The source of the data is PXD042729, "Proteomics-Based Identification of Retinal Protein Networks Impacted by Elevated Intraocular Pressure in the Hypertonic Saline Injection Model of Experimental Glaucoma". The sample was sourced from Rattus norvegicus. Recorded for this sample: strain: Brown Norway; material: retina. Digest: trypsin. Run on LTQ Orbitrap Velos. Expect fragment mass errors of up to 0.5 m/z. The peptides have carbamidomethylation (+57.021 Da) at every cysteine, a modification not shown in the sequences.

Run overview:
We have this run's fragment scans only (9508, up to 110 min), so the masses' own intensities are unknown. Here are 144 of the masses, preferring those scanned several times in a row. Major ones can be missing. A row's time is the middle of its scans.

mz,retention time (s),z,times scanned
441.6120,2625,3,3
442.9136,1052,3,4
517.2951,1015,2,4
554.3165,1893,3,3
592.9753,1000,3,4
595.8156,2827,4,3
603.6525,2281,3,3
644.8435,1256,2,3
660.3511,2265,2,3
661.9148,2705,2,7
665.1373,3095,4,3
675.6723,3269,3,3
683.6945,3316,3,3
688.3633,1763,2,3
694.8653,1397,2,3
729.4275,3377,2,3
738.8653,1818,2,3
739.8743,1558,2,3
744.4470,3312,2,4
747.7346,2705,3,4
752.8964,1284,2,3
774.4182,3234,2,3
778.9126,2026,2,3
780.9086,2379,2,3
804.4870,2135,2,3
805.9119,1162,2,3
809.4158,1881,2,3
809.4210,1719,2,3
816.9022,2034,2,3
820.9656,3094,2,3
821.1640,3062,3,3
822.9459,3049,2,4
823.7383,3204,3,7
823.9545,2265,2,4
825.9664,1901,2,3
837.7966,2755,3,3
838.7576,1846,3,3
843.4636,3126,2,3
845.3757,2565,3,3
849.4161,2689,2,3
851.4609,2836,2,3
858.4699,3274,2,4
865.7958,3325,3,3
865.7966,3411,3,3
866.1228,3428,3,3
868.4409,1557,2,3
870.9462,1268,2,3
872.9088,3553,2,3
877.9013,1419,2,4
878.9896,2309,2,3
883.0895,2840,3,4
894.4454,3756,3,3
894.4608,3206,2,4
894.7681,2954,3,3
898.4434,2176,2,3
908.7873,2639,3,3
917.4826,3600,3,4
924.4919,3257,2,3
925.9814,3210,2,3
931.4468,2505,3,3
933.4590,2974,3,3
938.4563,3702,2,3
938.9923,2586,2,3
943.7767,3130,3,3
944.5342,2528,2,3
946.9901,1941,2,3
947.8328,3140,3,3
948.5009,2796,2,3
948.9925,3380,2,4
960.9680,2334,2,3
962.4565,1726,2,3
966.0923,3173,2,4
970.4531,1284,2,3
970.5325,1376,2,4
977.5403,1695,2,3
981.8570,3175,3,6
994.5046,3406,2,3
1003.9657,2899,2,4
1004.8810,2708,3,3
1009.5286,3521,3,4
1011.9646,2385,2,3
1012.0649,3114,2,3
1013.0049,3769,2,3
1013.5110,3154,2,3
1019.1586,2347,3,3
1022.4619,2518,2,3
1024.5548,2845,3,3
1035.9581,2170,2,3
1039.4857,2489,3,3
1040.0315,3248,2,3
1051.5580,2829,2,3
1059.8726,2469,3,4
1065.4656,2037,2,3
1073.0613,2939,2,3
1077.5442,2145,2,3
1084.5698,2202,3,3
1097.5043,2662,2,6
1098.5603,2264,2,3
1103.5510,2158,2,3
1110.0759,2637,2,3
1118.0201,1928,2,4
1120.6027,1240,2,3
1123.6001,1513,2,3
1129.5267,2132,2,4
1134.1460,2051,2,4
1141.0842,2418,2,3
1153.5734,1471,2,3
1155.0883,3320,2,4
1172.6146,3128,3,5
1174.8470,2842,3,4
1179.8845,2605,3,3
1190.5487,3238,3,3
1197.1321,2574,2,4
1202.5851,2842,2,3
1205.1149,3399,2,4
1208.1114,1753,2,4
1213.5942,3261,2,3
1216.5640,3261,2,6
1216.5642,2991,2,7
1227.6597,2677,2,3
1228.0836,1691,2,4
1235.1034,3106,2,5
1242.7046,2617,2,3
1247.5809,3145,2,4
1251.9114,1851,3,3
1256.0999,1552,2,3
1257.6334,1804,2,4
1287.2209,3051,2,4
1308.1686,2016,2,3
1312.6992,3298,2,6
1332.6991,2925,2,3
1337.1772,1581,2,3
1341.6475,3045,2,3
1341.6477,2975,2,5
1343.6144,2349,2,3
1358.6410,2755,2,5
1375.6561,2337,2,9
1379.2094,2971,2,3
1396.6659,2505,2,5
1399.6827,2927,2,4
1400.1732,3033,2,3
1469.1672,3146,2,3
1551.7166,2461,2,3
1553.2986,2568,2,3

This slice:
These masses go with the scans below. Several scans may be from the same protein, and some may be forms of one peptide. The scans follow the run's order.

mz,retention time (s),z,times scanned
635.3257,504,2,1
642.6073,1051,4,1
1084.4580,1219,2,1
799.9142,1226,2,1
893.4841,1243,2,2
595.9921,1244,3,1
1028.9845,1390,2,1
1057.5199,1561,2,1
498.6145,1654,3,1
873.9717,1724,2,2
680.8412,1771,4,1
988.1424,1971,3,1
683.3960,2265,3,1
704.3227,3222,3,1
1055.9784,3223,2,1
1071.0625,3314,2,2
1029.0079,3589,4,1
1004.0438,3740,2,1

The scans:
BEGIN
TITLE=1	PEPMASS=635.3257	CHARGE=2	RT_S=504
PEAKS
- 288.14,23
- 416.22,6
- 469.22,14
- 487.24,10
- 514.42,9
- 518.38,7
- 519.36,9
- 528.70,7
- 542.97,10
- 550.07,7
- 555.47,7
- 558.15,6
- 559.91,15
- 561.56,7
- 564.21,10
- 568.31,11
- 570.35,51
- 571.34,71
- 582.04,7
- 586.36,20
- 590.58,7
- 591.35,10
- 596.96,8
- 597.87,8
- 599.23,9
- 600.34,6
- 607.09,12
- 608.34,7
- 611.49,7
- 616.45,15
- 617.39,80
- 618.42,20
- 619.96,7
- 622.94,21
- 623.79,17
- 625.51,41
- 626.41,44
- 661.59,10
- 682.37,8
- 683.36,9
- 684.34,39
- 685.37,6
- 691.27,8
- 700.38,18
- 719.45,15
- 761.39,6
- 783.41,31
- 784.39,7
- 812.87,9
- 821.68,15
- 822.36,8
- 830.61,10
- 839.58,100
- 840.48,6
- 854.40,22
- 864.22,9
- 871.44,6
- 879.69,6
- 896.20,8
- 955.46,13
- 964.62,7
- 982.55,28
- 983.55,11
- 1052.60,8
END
Peak annotations:
y6 570.35
y7 684.34
y8 783.41
y10 955.46
y11^2 528.70
y12^2 564.21
b6 487.24
b7 586.36
b8 700.38
b6-18 469.22
b7-18 568.31
b8-18 682.37
b8-17 683.36
y9 or b10 854.40
parent-18^2 626.41
y7+i 685.37
y8+i 784.39
Potential peptides: {"AAATTAVNPGPDGK": 0.99}
Protein: Beta-crystallin B1 (Crybb1, P02523)

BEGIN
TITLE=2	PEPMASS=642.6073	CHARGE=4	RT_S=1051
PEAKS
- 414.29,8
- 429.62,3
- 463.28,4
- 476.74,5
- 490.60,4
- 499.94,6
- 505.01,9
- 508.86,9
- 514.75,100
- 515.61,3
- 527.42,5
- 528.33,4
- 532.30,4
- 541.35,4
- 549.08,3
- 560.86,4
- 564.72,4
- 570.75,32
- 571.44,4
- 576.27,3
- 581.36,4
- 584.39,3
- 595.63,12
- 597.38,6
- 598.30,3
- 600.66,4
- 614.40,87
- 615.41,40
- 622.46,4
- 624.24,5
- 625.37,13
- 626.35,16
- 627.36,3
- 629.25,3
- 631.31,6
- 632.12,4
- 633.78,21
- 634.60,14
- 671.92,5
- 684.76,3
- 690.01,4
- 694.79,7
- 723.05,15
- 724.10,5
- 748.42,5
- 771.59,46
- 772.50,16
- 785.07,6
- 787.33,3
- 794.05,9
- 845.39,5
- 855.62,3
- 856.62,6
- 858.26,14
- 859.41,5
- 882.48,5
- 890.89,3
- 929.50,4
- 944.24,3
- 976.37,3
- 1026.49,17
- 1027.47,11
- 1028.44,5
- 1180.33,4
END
Peak annotations:
y12^2 595.63
y15^2 723.05
y16^2 771.59
y16^3 514.75
y18^2 855.62
y18^3 570.75
b7 629.25
b9 787.33
b10 858.26
b12 1026.49
b16^2 690.01
y16-18^3 508.86
b10+i 859.41
b12+i 1027.47
Potential peptides: {"GKGTPSTGTAPAPGPTPVPASVPRPAAK": 0.90}
Protein: Beta-crystallin B1 (Crybb1, P02523)

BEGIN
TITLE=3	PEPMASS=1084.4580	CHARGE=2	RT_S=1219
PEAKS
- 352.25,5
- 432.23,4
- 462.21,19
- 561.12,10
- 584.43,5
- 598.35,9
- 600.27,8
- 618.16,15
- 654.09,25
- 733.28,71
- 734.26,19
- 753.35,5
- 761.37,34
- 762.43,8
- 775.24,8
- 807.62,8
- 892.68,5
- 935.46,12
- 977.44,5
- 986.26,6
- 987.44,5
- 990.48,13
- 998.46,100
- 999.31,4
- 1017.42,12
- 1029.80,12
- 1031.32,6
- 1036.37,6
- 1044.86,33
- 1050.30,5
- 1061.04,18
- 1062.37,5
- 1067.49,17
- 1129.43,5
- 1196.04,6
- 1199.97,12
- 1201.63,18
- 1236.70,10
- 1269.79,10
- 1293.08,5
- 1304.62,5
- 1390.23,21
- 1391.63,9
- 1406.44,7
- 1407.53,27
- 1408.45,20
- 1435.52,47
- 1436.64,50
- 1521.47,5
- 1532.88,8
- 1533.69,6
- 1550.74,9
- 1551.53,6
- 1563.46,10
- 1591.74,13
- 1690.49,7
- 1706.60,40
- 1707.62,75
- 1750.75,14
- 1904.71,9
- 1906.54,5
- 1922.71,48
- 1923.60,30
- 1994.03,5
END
Peak annotations:
y4 462.21
y7 761.37
y12 1304.62
y13 1435.52
y14 1550.74
y17^2 998.46
b5 618.16
b6 733.28
b9 1050.30
b12 1407.53
b14 1591.74
b15 1706.60
b17 1922.71
b17-18 1904.71
b5-18 or y11-18^2 600.27
b6+i 734.26
y7+i 762.43
b12+i 1408.45
y13+i 1436.64
b17+i 1923.60
Potential peptides: {"GDRCEDMSVNQDLADTDAR": 0.99}
Protein: Annexin A1 (Anxa1, P07150)

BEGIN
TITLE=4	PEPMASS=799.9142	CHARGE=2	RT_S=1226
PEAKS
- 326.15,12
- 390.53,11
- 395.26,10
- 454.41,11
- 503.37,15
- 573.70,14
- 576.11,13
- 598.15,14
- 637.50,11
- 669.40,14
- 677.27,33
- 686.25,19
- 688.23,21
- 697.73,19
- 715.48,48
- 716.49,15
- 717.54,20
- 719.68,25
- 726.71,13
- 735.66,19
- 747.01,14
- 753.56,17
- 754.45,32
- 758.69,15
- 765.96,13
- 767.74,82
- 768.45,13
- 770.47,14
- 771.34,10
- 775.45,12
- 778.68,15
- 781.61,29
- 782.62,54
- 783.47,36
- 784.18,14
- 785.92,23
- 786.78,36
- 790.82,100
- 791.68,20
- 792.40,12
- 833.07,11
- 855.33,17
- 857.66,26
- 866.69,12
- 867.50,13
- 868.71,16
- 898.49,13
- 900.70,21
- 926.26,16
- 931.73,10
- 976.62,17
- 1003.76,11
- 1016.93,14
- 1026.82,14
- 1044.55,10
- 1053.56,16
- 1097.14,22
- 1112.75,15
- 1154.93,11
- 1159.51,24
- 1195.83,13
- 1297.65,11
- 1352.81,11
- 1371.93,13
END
Peak annotations:
y4 503.37
y6 715.48
y9 1044.55
y10 1159.51
b6 669.40
b7 770.47
b8-17 867.50
parent-18^2 790.82
y6+i 716.49
Potential peptides: {"QVVIDNTNPDIQSR": 0.99}
Protein: Polynucleotide kinase 3'-phosphatase (Pnkp, A0A0G2JUH4)

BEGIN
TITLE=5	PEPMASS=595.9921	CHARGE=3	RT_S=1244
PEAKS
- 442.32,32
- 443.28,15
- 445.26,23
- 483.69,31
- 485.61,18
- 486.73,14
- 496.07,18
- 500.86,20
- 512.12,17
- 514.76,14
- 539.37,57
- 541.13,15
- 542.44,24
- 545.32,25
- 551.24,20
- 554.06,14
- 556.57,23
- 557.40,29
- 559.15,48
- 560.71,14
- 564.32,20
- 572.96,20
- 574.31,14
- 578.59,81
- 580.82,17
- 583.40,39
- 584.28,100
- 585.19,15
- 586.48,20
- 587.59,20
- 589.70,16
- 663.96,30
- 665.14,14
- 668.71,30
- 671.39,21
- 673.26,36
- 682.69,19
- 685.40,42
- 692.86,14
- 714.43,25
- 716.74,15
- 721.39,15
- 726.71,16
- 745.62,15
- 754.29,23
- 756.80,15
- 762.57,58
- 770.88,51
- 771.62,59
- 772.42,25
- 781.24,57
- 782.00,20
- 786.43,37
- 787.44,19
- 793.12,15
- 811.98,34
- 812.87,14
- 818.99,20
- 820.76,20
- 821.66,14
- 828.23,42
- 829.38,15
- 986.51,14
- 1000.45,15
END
Peak annotations:
y4 442.32
y5 557.40
y6 685.40
y7 786.43
y9 986.51
y12^2 671.39
y15^2 828.23
b4 445.26
b5 559.15
b9 1000.45
b9^2 500.86
b10^2 551.24
b12^2 673.26
b13^2 721.39
b14^2 or y14^2 770.88
y7+i 787.44
Potential peptides: {"MNAQNKLSLTQDPVVK": 0.99}
Protein: Heat shock 70 kDa protein 4L (Hspa4l, F7F2F3)

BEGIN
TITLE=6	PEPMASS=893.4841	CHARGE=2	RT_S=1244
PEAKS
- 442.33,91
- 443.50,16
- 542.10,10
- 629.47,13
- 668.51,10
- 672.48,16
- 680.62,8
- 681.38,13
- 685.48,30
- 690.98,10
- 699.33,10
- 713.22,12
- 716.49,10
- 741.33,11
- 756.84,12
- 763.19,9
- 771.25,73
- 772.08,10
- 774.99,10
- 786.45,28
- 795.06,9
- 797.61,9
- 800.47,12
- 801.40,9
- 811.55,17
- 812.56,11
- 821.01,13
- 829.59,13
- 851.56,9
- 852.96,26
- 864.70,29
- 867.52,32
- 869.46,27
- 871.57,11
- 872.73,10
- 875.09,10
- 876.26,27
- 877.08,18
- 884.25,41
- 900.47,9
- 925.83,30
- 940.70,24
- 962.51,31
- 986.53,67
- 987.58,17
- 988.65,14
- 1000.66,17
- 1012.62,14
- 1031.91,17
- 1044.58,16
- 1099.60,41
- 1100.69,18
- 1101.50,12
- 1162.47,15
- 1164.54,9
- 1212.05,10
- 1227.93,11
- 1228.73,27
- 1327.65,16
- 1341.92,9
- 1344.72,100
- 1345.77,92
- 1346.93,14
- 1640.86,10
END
Same neutral mass as scan 5, at another charge and at about the same time. Shared peaks include that scan's b9, y4, y6, y7 and y9.
Peak annotations:
y4 442.33
y6 685.48
y7 786.45
y9 986.53
y10 1099.60
y12 1341.92
b7 800.47
b9 1000.66
b12 1344.72
b8-18 869.46
b12-17 1327.65
y14^2 or b14^2 771.25
parent-18^2 884.25
y4+i 443.50
y9+i 987.58
y10+i 1100.69
b12+i 1345.77
Potential peptides: {"MNAQNKLSLTQDPVVK": 0.99}
Protein: Heat shock 70 kDa protein 4L (Hspa4l, F7F2F3)

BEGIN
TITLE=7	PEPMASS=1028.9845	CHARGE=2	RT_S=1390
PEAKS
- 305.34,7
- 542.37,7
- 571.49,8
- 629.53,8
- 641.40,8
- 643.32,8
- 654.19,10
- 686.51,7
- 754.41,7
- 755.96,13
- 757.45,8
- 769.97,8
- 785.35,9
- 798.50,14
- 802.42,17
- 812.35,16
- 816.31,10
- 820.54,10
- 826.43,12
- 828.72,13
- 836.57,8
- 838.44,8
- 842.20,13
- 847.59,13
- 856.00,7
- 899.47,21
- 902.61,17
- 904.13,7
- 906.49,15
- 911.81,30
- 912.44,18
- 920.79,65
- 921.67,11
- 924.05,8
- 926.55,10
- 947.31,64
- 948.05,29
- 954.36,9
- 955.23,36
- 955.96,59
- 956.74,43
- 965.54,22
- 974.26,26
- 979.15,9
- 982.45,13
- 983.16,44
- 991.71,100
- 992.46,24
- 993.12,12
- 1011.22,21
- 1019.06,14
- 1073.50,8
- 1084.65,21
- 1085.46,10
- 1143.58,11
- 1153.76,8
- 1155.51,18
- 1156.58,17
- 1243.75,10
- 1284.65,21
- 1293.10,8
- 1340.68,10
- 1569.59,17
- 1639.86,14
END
Peak annotations:
y11 902.61
b7 826.43
b9 1084.65
b10 1155.51
b13 1340.68
b16 1639.86
b16^2 820.54
b17^2 856.00
b18^2 920.79
b20^2 991.71
a7 798.50
b19^2 or b8 955.96
b9+i 1085.46
Potential peptides: {"RLQNGEQEEAGAGDLAAEAAG": 0.99}
Protein: Guanylyl cyclase-activating protein 1 (Guca1a, A6JIK4)

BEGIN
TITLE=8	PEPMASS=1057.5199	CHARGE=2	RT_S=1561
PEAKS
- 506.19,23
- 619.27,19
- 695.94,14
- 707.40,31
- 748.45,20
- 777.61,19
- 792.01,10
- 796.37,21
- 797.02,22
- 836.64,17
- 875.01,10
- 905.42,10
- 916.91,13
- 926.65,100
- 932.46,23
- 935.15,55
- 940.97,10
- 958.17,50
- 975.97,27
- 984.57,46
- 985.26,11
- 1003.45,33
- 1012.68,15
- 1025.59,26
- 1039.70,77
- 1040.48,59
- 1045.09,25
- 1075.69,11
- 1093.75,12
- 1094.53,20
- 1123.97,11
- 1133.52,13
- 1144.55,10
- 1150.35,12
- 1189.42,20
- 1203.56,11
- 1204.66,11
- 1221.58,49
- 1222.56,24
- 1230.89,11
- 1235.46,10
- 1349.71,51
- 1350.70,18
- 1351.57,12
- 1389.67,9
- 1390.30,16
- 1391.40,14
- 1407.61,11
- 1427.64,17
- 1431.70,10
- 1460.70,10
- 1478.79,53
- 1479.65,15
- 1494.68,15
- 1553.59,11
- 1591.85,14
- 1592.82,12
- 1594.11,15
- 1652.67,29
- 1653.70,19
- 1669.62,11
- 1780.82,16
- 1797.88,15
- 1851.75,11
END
Peak annotations:
y6 707.40
y7 836.64
y9 1093.75
y10 1221.58
y11 1349.71
y12 1478.79
y13 1591.85
y13^2 796.37
y15^2 958.17
b9 1150.35
b11 1407.61
b13 1669.62
b14 1797.88
b15^2 935.15
y10-18 1203.56
y10-17 1204.66
y12-18 1460.70
b4-17 506.19
b5-17 619.27
b6-17 748.45
b8-18 1003.45
b9-17 1133.52
b11-18 1389.67
b12-17 1553.59
b13-17 1652.67
b14-17 1780.82
b15-17 1851.75
b16^2 or y16-18^2 984.57
y10+i 1222.56
y11+i 1350.70
y12+i 1479.65
y13+i 1592.82
b13-17+i 1653.70
Potential peptides: {"QACYIEKQEQEYVQAVK": 0.99}
Protein: Annexin A1 (Anxa1, P07150)

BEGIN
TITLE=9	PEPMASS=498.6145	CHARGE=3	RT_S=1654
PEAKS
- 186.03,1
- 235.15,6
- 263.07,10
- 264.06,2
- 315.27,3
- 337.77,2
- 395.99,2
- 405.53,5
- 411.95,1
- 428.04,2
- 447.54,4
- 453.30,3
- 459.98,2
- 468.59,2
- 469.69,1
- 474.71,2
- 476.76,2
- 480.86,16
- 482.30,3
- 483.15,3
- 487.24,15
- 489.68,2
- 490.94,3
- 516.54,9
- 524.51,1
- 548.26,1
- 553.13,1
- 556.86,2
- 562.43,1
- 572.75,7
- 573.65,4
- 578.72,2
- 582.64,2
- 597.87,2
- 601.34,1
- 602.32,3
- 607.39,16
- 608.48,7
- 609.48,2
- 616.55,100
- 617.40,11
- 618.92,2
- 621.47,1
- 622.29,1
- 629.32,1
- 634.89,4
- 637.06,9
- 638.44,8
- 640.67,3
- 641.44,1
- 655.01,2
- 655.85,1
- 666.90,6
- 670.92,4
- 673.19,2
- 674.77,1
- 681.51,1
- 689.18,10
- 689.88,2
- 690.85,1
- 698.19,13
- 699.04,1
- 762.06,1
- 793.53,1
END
Peak annotations:
y10^2 516.54
y12^2 616.55
y13^2 698.19
b2 263.07
y12-18^2 607.39
b12-18^2 637.06
a2 235.15
y6 or y13-18^2 689.18
Potential peptides: {"VYSILGATLKDEGK": 0.99}
Protein: WD repeat-containing protein 1 (Wdr1, Q5RKI0)

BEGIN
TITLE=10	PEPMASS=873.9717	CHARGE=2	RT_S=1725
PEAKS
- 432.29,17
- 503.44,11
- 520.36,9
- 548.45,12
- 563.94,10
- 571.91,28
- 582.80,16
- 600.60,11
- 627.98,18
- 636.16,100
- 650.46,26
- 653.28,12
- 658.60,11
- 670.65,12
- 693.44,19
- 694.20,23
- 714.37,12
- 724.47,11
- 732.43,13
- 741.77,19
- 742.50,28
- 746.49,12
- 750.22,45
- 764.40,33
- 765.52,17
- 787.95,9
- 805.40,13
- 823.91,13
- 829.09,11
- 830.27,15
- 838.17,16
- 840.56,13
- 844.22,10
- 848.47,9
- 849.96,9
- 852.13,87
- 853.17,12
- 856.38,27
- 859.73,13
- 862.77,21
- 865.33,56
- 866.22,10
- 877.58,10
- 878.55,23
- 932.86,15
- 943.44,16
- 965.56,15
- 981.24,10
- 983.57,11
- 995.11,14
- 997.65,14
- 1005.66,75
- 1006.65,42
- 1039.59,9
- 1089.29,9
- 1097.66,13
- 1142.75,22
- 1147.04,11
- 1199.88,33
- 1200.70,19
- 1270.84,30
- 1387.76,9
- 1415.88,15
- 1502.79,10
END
Peak annotations:
y4 432.29
y5 503.44
y6 650.46
y7 764.40
y8 877.58
y9 1005.66
y10 1142.75
y10^2 571.91
y11 1199.88
y11^2 600.60
y12 1270.84
y12^2 636.16
y13^2 693.44
y14^2 750.22
b5 548.45
b7 742.50
b9 983.57
b10 1097.66
y7-18 746.49
b7-18 724.47
b9-18 965.56
a5 520.36
a7 714.37
parent-18^2 865.33
y7+i 765.52
y9+i 1006.65
y11+i 1200.70
Potential peptides: {"TFLDAGHKLNFAVASR": 0.99}
Protein: Protein disulfide-isomerase A3 (Pdia3, P11598)

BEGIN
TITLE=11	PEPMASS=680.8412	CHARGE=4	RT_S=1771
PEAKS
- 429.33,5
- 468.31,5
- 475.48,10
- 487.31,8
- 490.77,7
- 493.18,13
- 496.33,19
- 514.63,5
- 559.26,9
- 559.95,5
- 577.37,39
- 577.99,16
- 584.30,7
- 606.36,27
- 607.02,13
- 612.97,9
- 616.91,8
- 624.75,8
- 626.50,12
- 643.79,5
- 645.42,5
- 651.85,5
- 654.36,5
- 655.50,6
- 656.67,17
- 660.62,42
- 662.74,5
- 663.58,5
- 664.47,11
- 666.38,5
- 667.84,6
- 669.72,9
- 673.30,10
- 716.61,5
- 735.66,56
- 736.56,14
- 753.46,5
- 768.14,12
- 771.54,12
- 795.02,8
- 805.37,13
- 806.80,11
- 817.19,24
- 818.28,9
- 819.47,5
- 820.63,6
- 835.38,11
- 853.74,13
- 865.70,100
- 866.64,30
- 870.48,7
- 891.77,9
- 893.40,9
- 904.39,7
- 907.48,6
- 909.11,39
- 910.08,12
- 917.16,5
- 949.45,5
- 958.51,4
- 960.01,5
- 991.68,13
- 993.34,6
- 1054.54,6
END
Peak annotations:
y4 468.31
y7 753.46
y14^2 735.66
y15^2 817.19
y16^2 865.70
y16^3 577.37
y17^2 909.11
y18^2 958.51
b5 493.18
b9 805.37
b10 904.39
b11^2 496.33
b13^2 626.50
Potential peptides: {"SYKGGPGSAVSPYPSFNPSSDVAALHK": 0.90}
Protein: Annexin A1 (Anxa1, P07150)

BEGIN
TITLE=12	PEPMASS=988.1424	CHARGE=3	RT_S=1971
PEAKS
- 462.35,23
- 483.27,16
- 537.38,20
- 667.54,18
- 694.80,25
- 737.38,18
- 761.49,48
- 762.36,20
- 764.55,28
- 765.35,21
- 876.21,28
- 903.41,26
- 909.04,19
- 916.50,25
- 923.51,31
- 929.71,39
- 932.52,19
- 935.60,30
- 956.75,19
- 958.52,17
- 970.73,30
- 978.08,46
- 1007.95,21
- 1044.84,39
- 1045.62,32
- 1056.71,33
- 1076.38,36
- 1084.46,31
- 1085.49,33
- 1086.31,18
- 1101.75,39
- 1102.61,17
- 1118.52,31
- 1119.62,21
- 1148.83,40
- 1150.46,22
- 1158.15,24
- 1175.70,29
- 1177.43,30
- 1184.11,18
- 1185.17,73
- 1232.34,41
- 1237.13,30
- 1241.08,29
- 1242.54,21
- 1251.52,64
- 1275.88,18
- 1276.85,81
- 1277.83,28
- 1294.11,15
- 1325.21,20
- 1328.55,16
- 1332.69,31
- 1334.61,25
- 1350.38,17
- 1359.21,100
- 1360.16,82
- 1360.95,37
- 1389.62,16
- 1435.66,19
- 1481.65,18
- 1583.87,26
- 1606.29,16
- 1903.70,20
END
Compared with scan 3, this peptide measures about 794.50 Da heavier. The peaks in common include that scan's y4, y7 and y13.
Peak annotations:
y4 462.35
y7 761.49
y8 876.21
y10 1118.52
y13 1435.66
y19^2 1084.46
y20^2 1148.83
y21^2 1184.11
y23^2 1275.88
y24^2 1332.69
y25^2 1389.62
b5 483.27
b7 667.54
b14^2 764.55
b20^2 1101.75
b21^2 1158.15
b23^2 1251.52
b25^2 1359.21
b25-18^2 1350.38
b23-17^2 or b23-18^2 1242.54
y7+i 762.36
y10+i 1119.62
Potential peptides: {"NALLALAKGDRCEDMSVNQDLADTDAR": 0.99}
Protein: Annexin A1 (Anxa1, P07150)

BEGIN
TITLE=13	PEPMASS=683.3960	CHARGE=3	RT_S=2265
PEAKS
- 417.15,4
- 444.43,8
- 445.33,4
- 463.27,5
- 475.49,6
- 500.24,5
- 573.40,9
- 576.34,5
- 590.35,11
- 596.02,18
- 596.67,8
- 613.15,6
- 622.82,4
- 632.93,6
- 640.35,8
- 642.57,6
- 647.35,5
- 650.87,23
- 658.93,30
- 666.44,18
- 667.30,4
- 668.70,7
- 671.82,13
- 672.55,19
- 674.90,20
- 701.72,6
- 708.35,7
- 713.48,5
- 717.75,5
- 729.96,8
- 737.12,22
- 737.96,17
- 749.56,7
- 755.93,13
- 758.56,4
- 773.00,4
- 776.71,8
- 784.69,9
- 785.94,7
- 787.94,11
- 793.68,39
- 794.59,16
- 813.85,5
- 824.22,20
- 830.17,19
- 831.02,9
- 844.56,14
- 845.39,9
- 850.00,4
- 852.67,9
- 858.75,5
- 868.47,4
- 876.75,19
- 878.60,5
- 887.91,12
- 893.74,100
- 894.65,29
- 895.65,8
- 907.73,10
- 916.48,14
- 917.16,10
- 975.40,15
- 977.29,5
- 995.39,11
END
Relative to scan 9, this peptide measures about 554.34 Da heavier. Moved by the same mass, divided by the ion's charge: scan 9's y10^2 to 793.68 (y15^2 here), y12^2 to 893.74 (y17^2 here), y13^2 to 975.40 (y18^2 here).
Peak annotations:
y5 573.40
y7 758.56
y8^2 444.43
y14^2 737.12
y15^2 793.68
y16^2 850.00
y17^2 893.74
y18^2 975.40
b4 463.27
b5 576.34
b17^2 916.48
Potential peptides: {"VYSILGATLKDEGKLLEAK": 0.99}
Protein: WD repeat-containing protein 1 (Wdr1, Q5RKI0)

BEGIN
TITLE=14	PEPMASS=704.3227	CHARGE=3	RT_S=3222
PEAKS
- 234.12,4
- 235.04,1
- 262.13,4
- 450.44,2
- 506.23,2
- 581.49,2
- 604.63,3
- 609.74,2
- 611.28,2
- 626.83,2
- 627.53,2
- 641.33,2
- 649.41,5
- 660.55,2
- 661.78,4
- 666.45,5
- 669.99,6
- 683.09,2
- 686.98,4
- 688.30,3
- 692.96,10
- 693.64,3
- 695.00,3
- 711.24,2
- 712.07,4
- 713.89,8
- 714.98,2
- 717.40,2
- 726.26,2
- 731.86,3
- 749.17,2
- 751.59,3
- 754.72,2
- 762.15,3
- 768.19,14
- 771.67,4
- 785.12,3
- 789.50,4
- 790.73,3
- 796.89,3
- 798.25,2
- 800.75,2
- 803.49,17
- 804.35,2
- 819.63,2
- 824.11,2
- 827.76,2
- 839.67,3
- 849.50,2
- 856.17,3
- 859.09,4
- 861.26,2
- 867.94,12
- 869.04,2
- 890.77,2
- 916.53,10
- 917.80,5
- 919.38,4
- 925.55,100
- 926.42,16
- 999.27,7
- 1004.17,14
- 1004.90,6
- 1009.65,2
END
Peak annotations:
y10^2 661.78
y12^2 768.19
y13^2 803.49
y14^2 867.94
y15^2 925.55
b2 262.13
b7 789.50
y15-18^2 916.53
a2 234.12
Potential peptides: {"NFDEALVDYFCDEFKAK": 0.99}
Protein: Heat shock 70 kDa protein 4L (Hspa4l, F7F2F3)

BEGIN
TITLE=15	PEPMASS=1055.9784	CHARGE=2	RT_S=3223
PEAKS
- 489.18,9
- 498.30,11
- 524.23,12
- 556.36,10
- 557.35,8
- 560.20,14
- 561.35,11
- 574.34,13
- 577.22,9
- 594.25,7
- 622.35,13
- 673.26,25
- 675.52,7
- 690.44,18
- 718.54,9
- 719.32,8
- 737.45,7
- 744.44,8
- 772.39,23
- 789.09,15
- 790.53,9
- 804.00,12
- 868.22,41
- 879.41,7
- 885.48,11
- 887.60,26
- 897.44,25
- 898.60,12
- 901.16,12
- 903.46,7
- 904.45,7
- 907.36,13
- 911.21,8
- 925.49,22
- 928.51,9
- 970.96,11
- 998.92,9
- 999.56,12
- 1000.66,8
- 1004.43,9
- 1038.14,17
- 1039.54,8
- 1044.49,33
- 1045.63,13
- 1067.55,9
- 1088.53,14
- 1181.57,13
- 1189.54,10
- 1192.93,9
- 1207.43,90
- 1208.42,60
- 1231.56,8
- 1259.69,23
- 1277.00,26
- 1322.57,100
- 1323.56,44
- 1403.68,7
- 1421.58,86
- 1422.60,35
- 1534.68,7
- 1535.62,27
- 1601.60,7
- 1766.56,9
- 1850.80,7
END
Peak annotations:
y5 622.35
y6 737.45
y7 897.44
y8 1044.49
y9 1207.43
y10 1322.57
y11 1421.58
y12 1534.68
y14^2 868.22
y15^2 925.49
y16^2 998.92
b5 577.22
b6 690.44
b8 904.45
b9 1067.55
y7-18 879.41
y9-18 1189.54
y11-18 1403.68
b4-17 489.18
b5-17 560.20
b6-17 673.26
b7-17 772.39
b13-17 1601.60
a9 1039.54
y7+i 898.60
y8+i 1045.63
y9+i 1208.42
y10+i 1323.56
y11+i 1422.60
Potential peptides: {"NFDEALVDYFCDEFKAK": 0.99}
Protein: Heat shock 70 kDa protein 4L (Hspa4l, F7F2F3)

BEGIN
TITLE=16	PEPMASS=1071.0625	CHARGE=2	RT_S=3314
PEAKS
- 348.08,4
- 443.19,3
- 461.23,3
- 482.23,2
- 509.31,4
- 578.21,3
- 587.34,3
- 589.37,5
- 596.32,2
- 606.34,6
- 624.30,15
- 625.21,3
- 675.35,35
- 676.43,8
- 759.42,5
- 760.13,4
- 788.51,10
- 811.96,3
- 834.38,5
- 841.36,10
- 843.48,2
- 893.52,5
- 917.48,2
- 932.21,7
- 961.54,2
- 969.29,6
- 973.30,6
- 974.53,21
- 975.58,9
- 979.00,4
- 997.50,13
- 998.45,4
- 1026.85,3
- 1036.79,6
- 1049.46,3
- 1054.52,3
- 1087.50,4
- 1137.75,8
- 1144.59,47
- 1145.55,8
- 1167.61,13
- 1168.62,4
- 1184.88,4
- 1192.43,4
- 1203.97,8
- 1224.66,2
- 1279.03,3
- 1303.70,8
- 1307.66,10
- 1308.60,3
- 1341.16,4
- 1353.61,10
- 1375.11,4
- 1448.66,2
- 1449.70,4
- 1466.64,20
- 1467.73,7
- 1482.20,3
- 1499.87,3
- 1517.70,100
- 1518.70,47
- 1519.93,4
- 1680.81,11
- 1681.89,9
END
Peak annotations:
y5 578.21
y6 675.35
y7 788.51
y8 917.48
y9 974.53
y10 1087.50
y11 1144.59
y12 1307.66
y14 1517.70
y14^2 759.42
y15 1680.81
y15^2 841.36
y17^2 979.00
b3 348.08
b4 461.23
b5 624.30
b7 834.38
b8 997.50
b9 1054.52
b10 1167.61
b11 1224.66
b12 1353.61
b13 1466.64
y14-18 1499.87
b4-18 443.19
b5-18 606.34
b13-18 1448.66
b13-17 1449.70
a5 596.32
b5+i 625.21
y6+i 676.43
y9+i 975.58
b8+i 998.45
y11+i 1145.55
b10+i 1168.62
y12+i 1308.60
b13+i 1467.73
y14+i 1518.70
y15+i 1681.89
Potential peptides: {"SPYLYPLYGLGELPQGFAR": 0.99}
Protein: Rab GDP dissociation inhibitor alpha (Gdi1, P50398) (or a close relative)

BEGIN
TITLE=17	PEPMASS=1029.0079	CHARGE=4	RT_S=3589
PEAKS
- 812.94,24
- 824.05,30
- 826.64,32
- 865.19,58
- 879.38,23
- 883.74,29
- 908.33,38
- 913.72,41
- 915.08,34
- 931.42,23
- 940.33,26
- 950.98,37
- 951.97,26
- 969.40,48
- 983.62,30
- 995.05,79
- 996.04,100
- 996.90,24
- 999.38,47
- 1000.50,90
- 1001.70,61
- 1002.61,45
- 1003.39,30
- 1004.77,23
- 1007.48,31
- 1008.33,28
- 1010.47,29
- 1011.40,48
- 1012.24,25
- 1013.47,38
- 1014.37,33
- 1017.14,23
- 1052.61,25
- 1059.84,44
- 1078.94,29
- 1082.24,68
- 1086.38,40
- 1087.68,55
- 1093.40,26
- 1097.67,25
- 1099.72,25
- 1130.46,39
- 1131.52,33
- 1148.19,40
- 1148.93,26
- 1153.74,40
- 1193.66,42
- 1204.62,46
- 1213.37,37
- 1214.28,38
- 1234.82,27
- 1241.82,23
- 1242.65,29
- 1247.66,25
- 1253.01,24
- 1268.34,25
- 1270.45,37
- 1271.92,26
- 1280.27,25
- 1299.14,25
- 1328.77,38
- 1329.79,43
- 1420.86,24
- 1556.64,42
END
Peak annotations:
y9 1130.46
y17^2 1086.38
y20^3 824.05
y21^2 1270.45
y32^3 1241.82
y33^3 1280.27
b16^2 879.38
b17^2 915.08
b22^3 826.64
Potential peptides: {"KFDLGQDVIDFTGHALALYRTDDYLDQPCLETINR": 0.90}
Protein: Rab GDP dissociation inhibitor alpha (Gdi1, P50398)

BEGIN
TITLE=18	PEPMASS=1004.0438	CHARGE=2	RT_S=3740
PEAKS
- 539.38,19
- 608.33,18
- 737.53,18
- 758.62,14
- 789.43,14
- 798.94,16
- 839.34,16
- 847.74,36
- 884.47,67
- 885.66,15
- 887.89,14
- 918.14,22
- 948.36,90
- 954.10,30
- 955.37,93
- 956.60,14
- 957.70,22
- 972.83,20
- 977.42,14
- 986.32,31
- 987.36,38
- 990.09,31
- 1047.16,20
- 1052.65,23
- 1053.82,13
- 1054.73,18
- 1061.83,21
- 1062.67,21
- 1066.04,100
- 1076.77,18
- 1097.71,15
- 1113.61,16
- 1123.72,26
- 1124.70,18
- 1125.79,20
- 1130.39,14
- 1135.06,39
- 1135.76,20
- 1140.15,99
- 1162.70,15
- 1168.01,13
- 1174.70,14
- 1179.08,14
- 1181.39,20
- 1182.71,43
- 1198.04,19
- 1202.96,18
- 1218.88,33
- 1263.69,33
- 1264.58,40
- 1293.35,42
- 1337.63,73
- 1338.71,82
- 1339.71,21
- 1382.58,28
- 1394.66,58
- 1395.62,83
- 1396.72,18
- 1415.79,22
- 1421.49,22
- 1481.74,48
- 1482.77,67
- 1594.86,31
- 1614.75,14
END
Peak annotations:
y5 608.33
y7 884.47
y8 955.37
y11 1337.63
y12 1394.66
y13 1481.74
y14 1594.86
y15^2 847.74
b10 1052.65
b11 1123.72
b15 1614.75
y7+i 885.66
b10+i 1053.82
b11+i 1124.70
Potential peptides: {"SLIVLSGPWVAFEQSAFR": 0.99}
Protein: Beta-crystallin B1 (Crybb1, P02523)

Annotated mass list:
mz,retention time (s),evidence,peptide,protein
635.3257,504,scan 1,AAATTAVNPGPDGK,Crybb1
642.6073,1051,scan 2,GKGTPSTGTAPAPGPTPVPASVPRPAAK,Crybb1
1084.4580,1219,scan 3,GDRCEDMSVNQDLADTDAR,Anxa1
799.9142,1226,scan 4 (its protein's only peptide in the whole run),QVVIDNTNPDIQSR,Pnkp (rests on one peptide)
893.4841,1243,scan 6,MNAQNKLSLTQDPVVK,Hspa4l
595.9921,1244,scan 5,MNAQNKLSLTQDPVVK,Hspa4l
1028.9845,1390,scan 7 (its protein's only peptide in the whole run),RLQNGEQEEAGAGDLAAEAAG,Guca1a (rests on one peptide)
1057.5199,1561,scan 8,QACYIEKQEQEYVQAVK,Anxa1
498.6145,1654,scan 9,VYSILGATLKDEGK,Wdr1
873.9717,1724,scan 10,TFLDAGHKLNFAVASR,Pdia3
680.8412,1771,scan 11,SYKGGPGSAVSPYPSFNPSSDVAALHK,Anxa1
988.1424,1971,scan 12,NALLALAKGDRCEDMSVNQDLADTDAR,Anxa1
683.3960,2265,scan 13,VYSILGATLKDEGKLLEAK,Wdr1
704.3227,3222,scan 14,NFDEALVDYFCDEFKAK,Hspa4l
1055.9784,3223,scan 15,NFDEALVDYFCDEFKAK,Hspa4l
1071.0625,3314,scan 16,SPYLYPLYGLGELPQGFAR,Gdi1 (or a close relative)
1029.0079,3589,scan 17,KFDLGQDVIDFTGHALALYRTDDYLDQPCLETINR,Gdi1
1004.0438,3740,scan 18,SLIVLSGPWVAFEQSAFR,Crybb1

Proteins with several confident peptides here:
- Scans 1, 2 and 18: 3 peptides of Beta-crystallin B1 (Crybb1, P02523). These scans cover residues 7-48 and 91-108 of its 250 residues.
- Scans 3, 8, 11 and 12: 4 peptides of Annexin A1 (Anxa1, P07150). These scans cover residues 10-53 and 178-204 of its 346 residues.
- Scans 5, 6, 14 and 15: 2 peptides of Heat shock 70 kDa protein 4L (Hspa4l, F7F2F3). These scans cover residues 414-430 and 931-946 of its 1017 residues.
- Scans 9 and 13: 2 peptides of WD repeat-containing protein 1 (Wdr1, Q5RKI0). These scans cover residues 471-489 of its 606 residues.
- Scans 16 and 17: 2 peptides of Rab GDP dissociation inhibitor alpha (Gdi1, P50398). These scans cover residues 174-208 and 222-240 of its 447 residues. 1 of the peptides could also come from a close relative.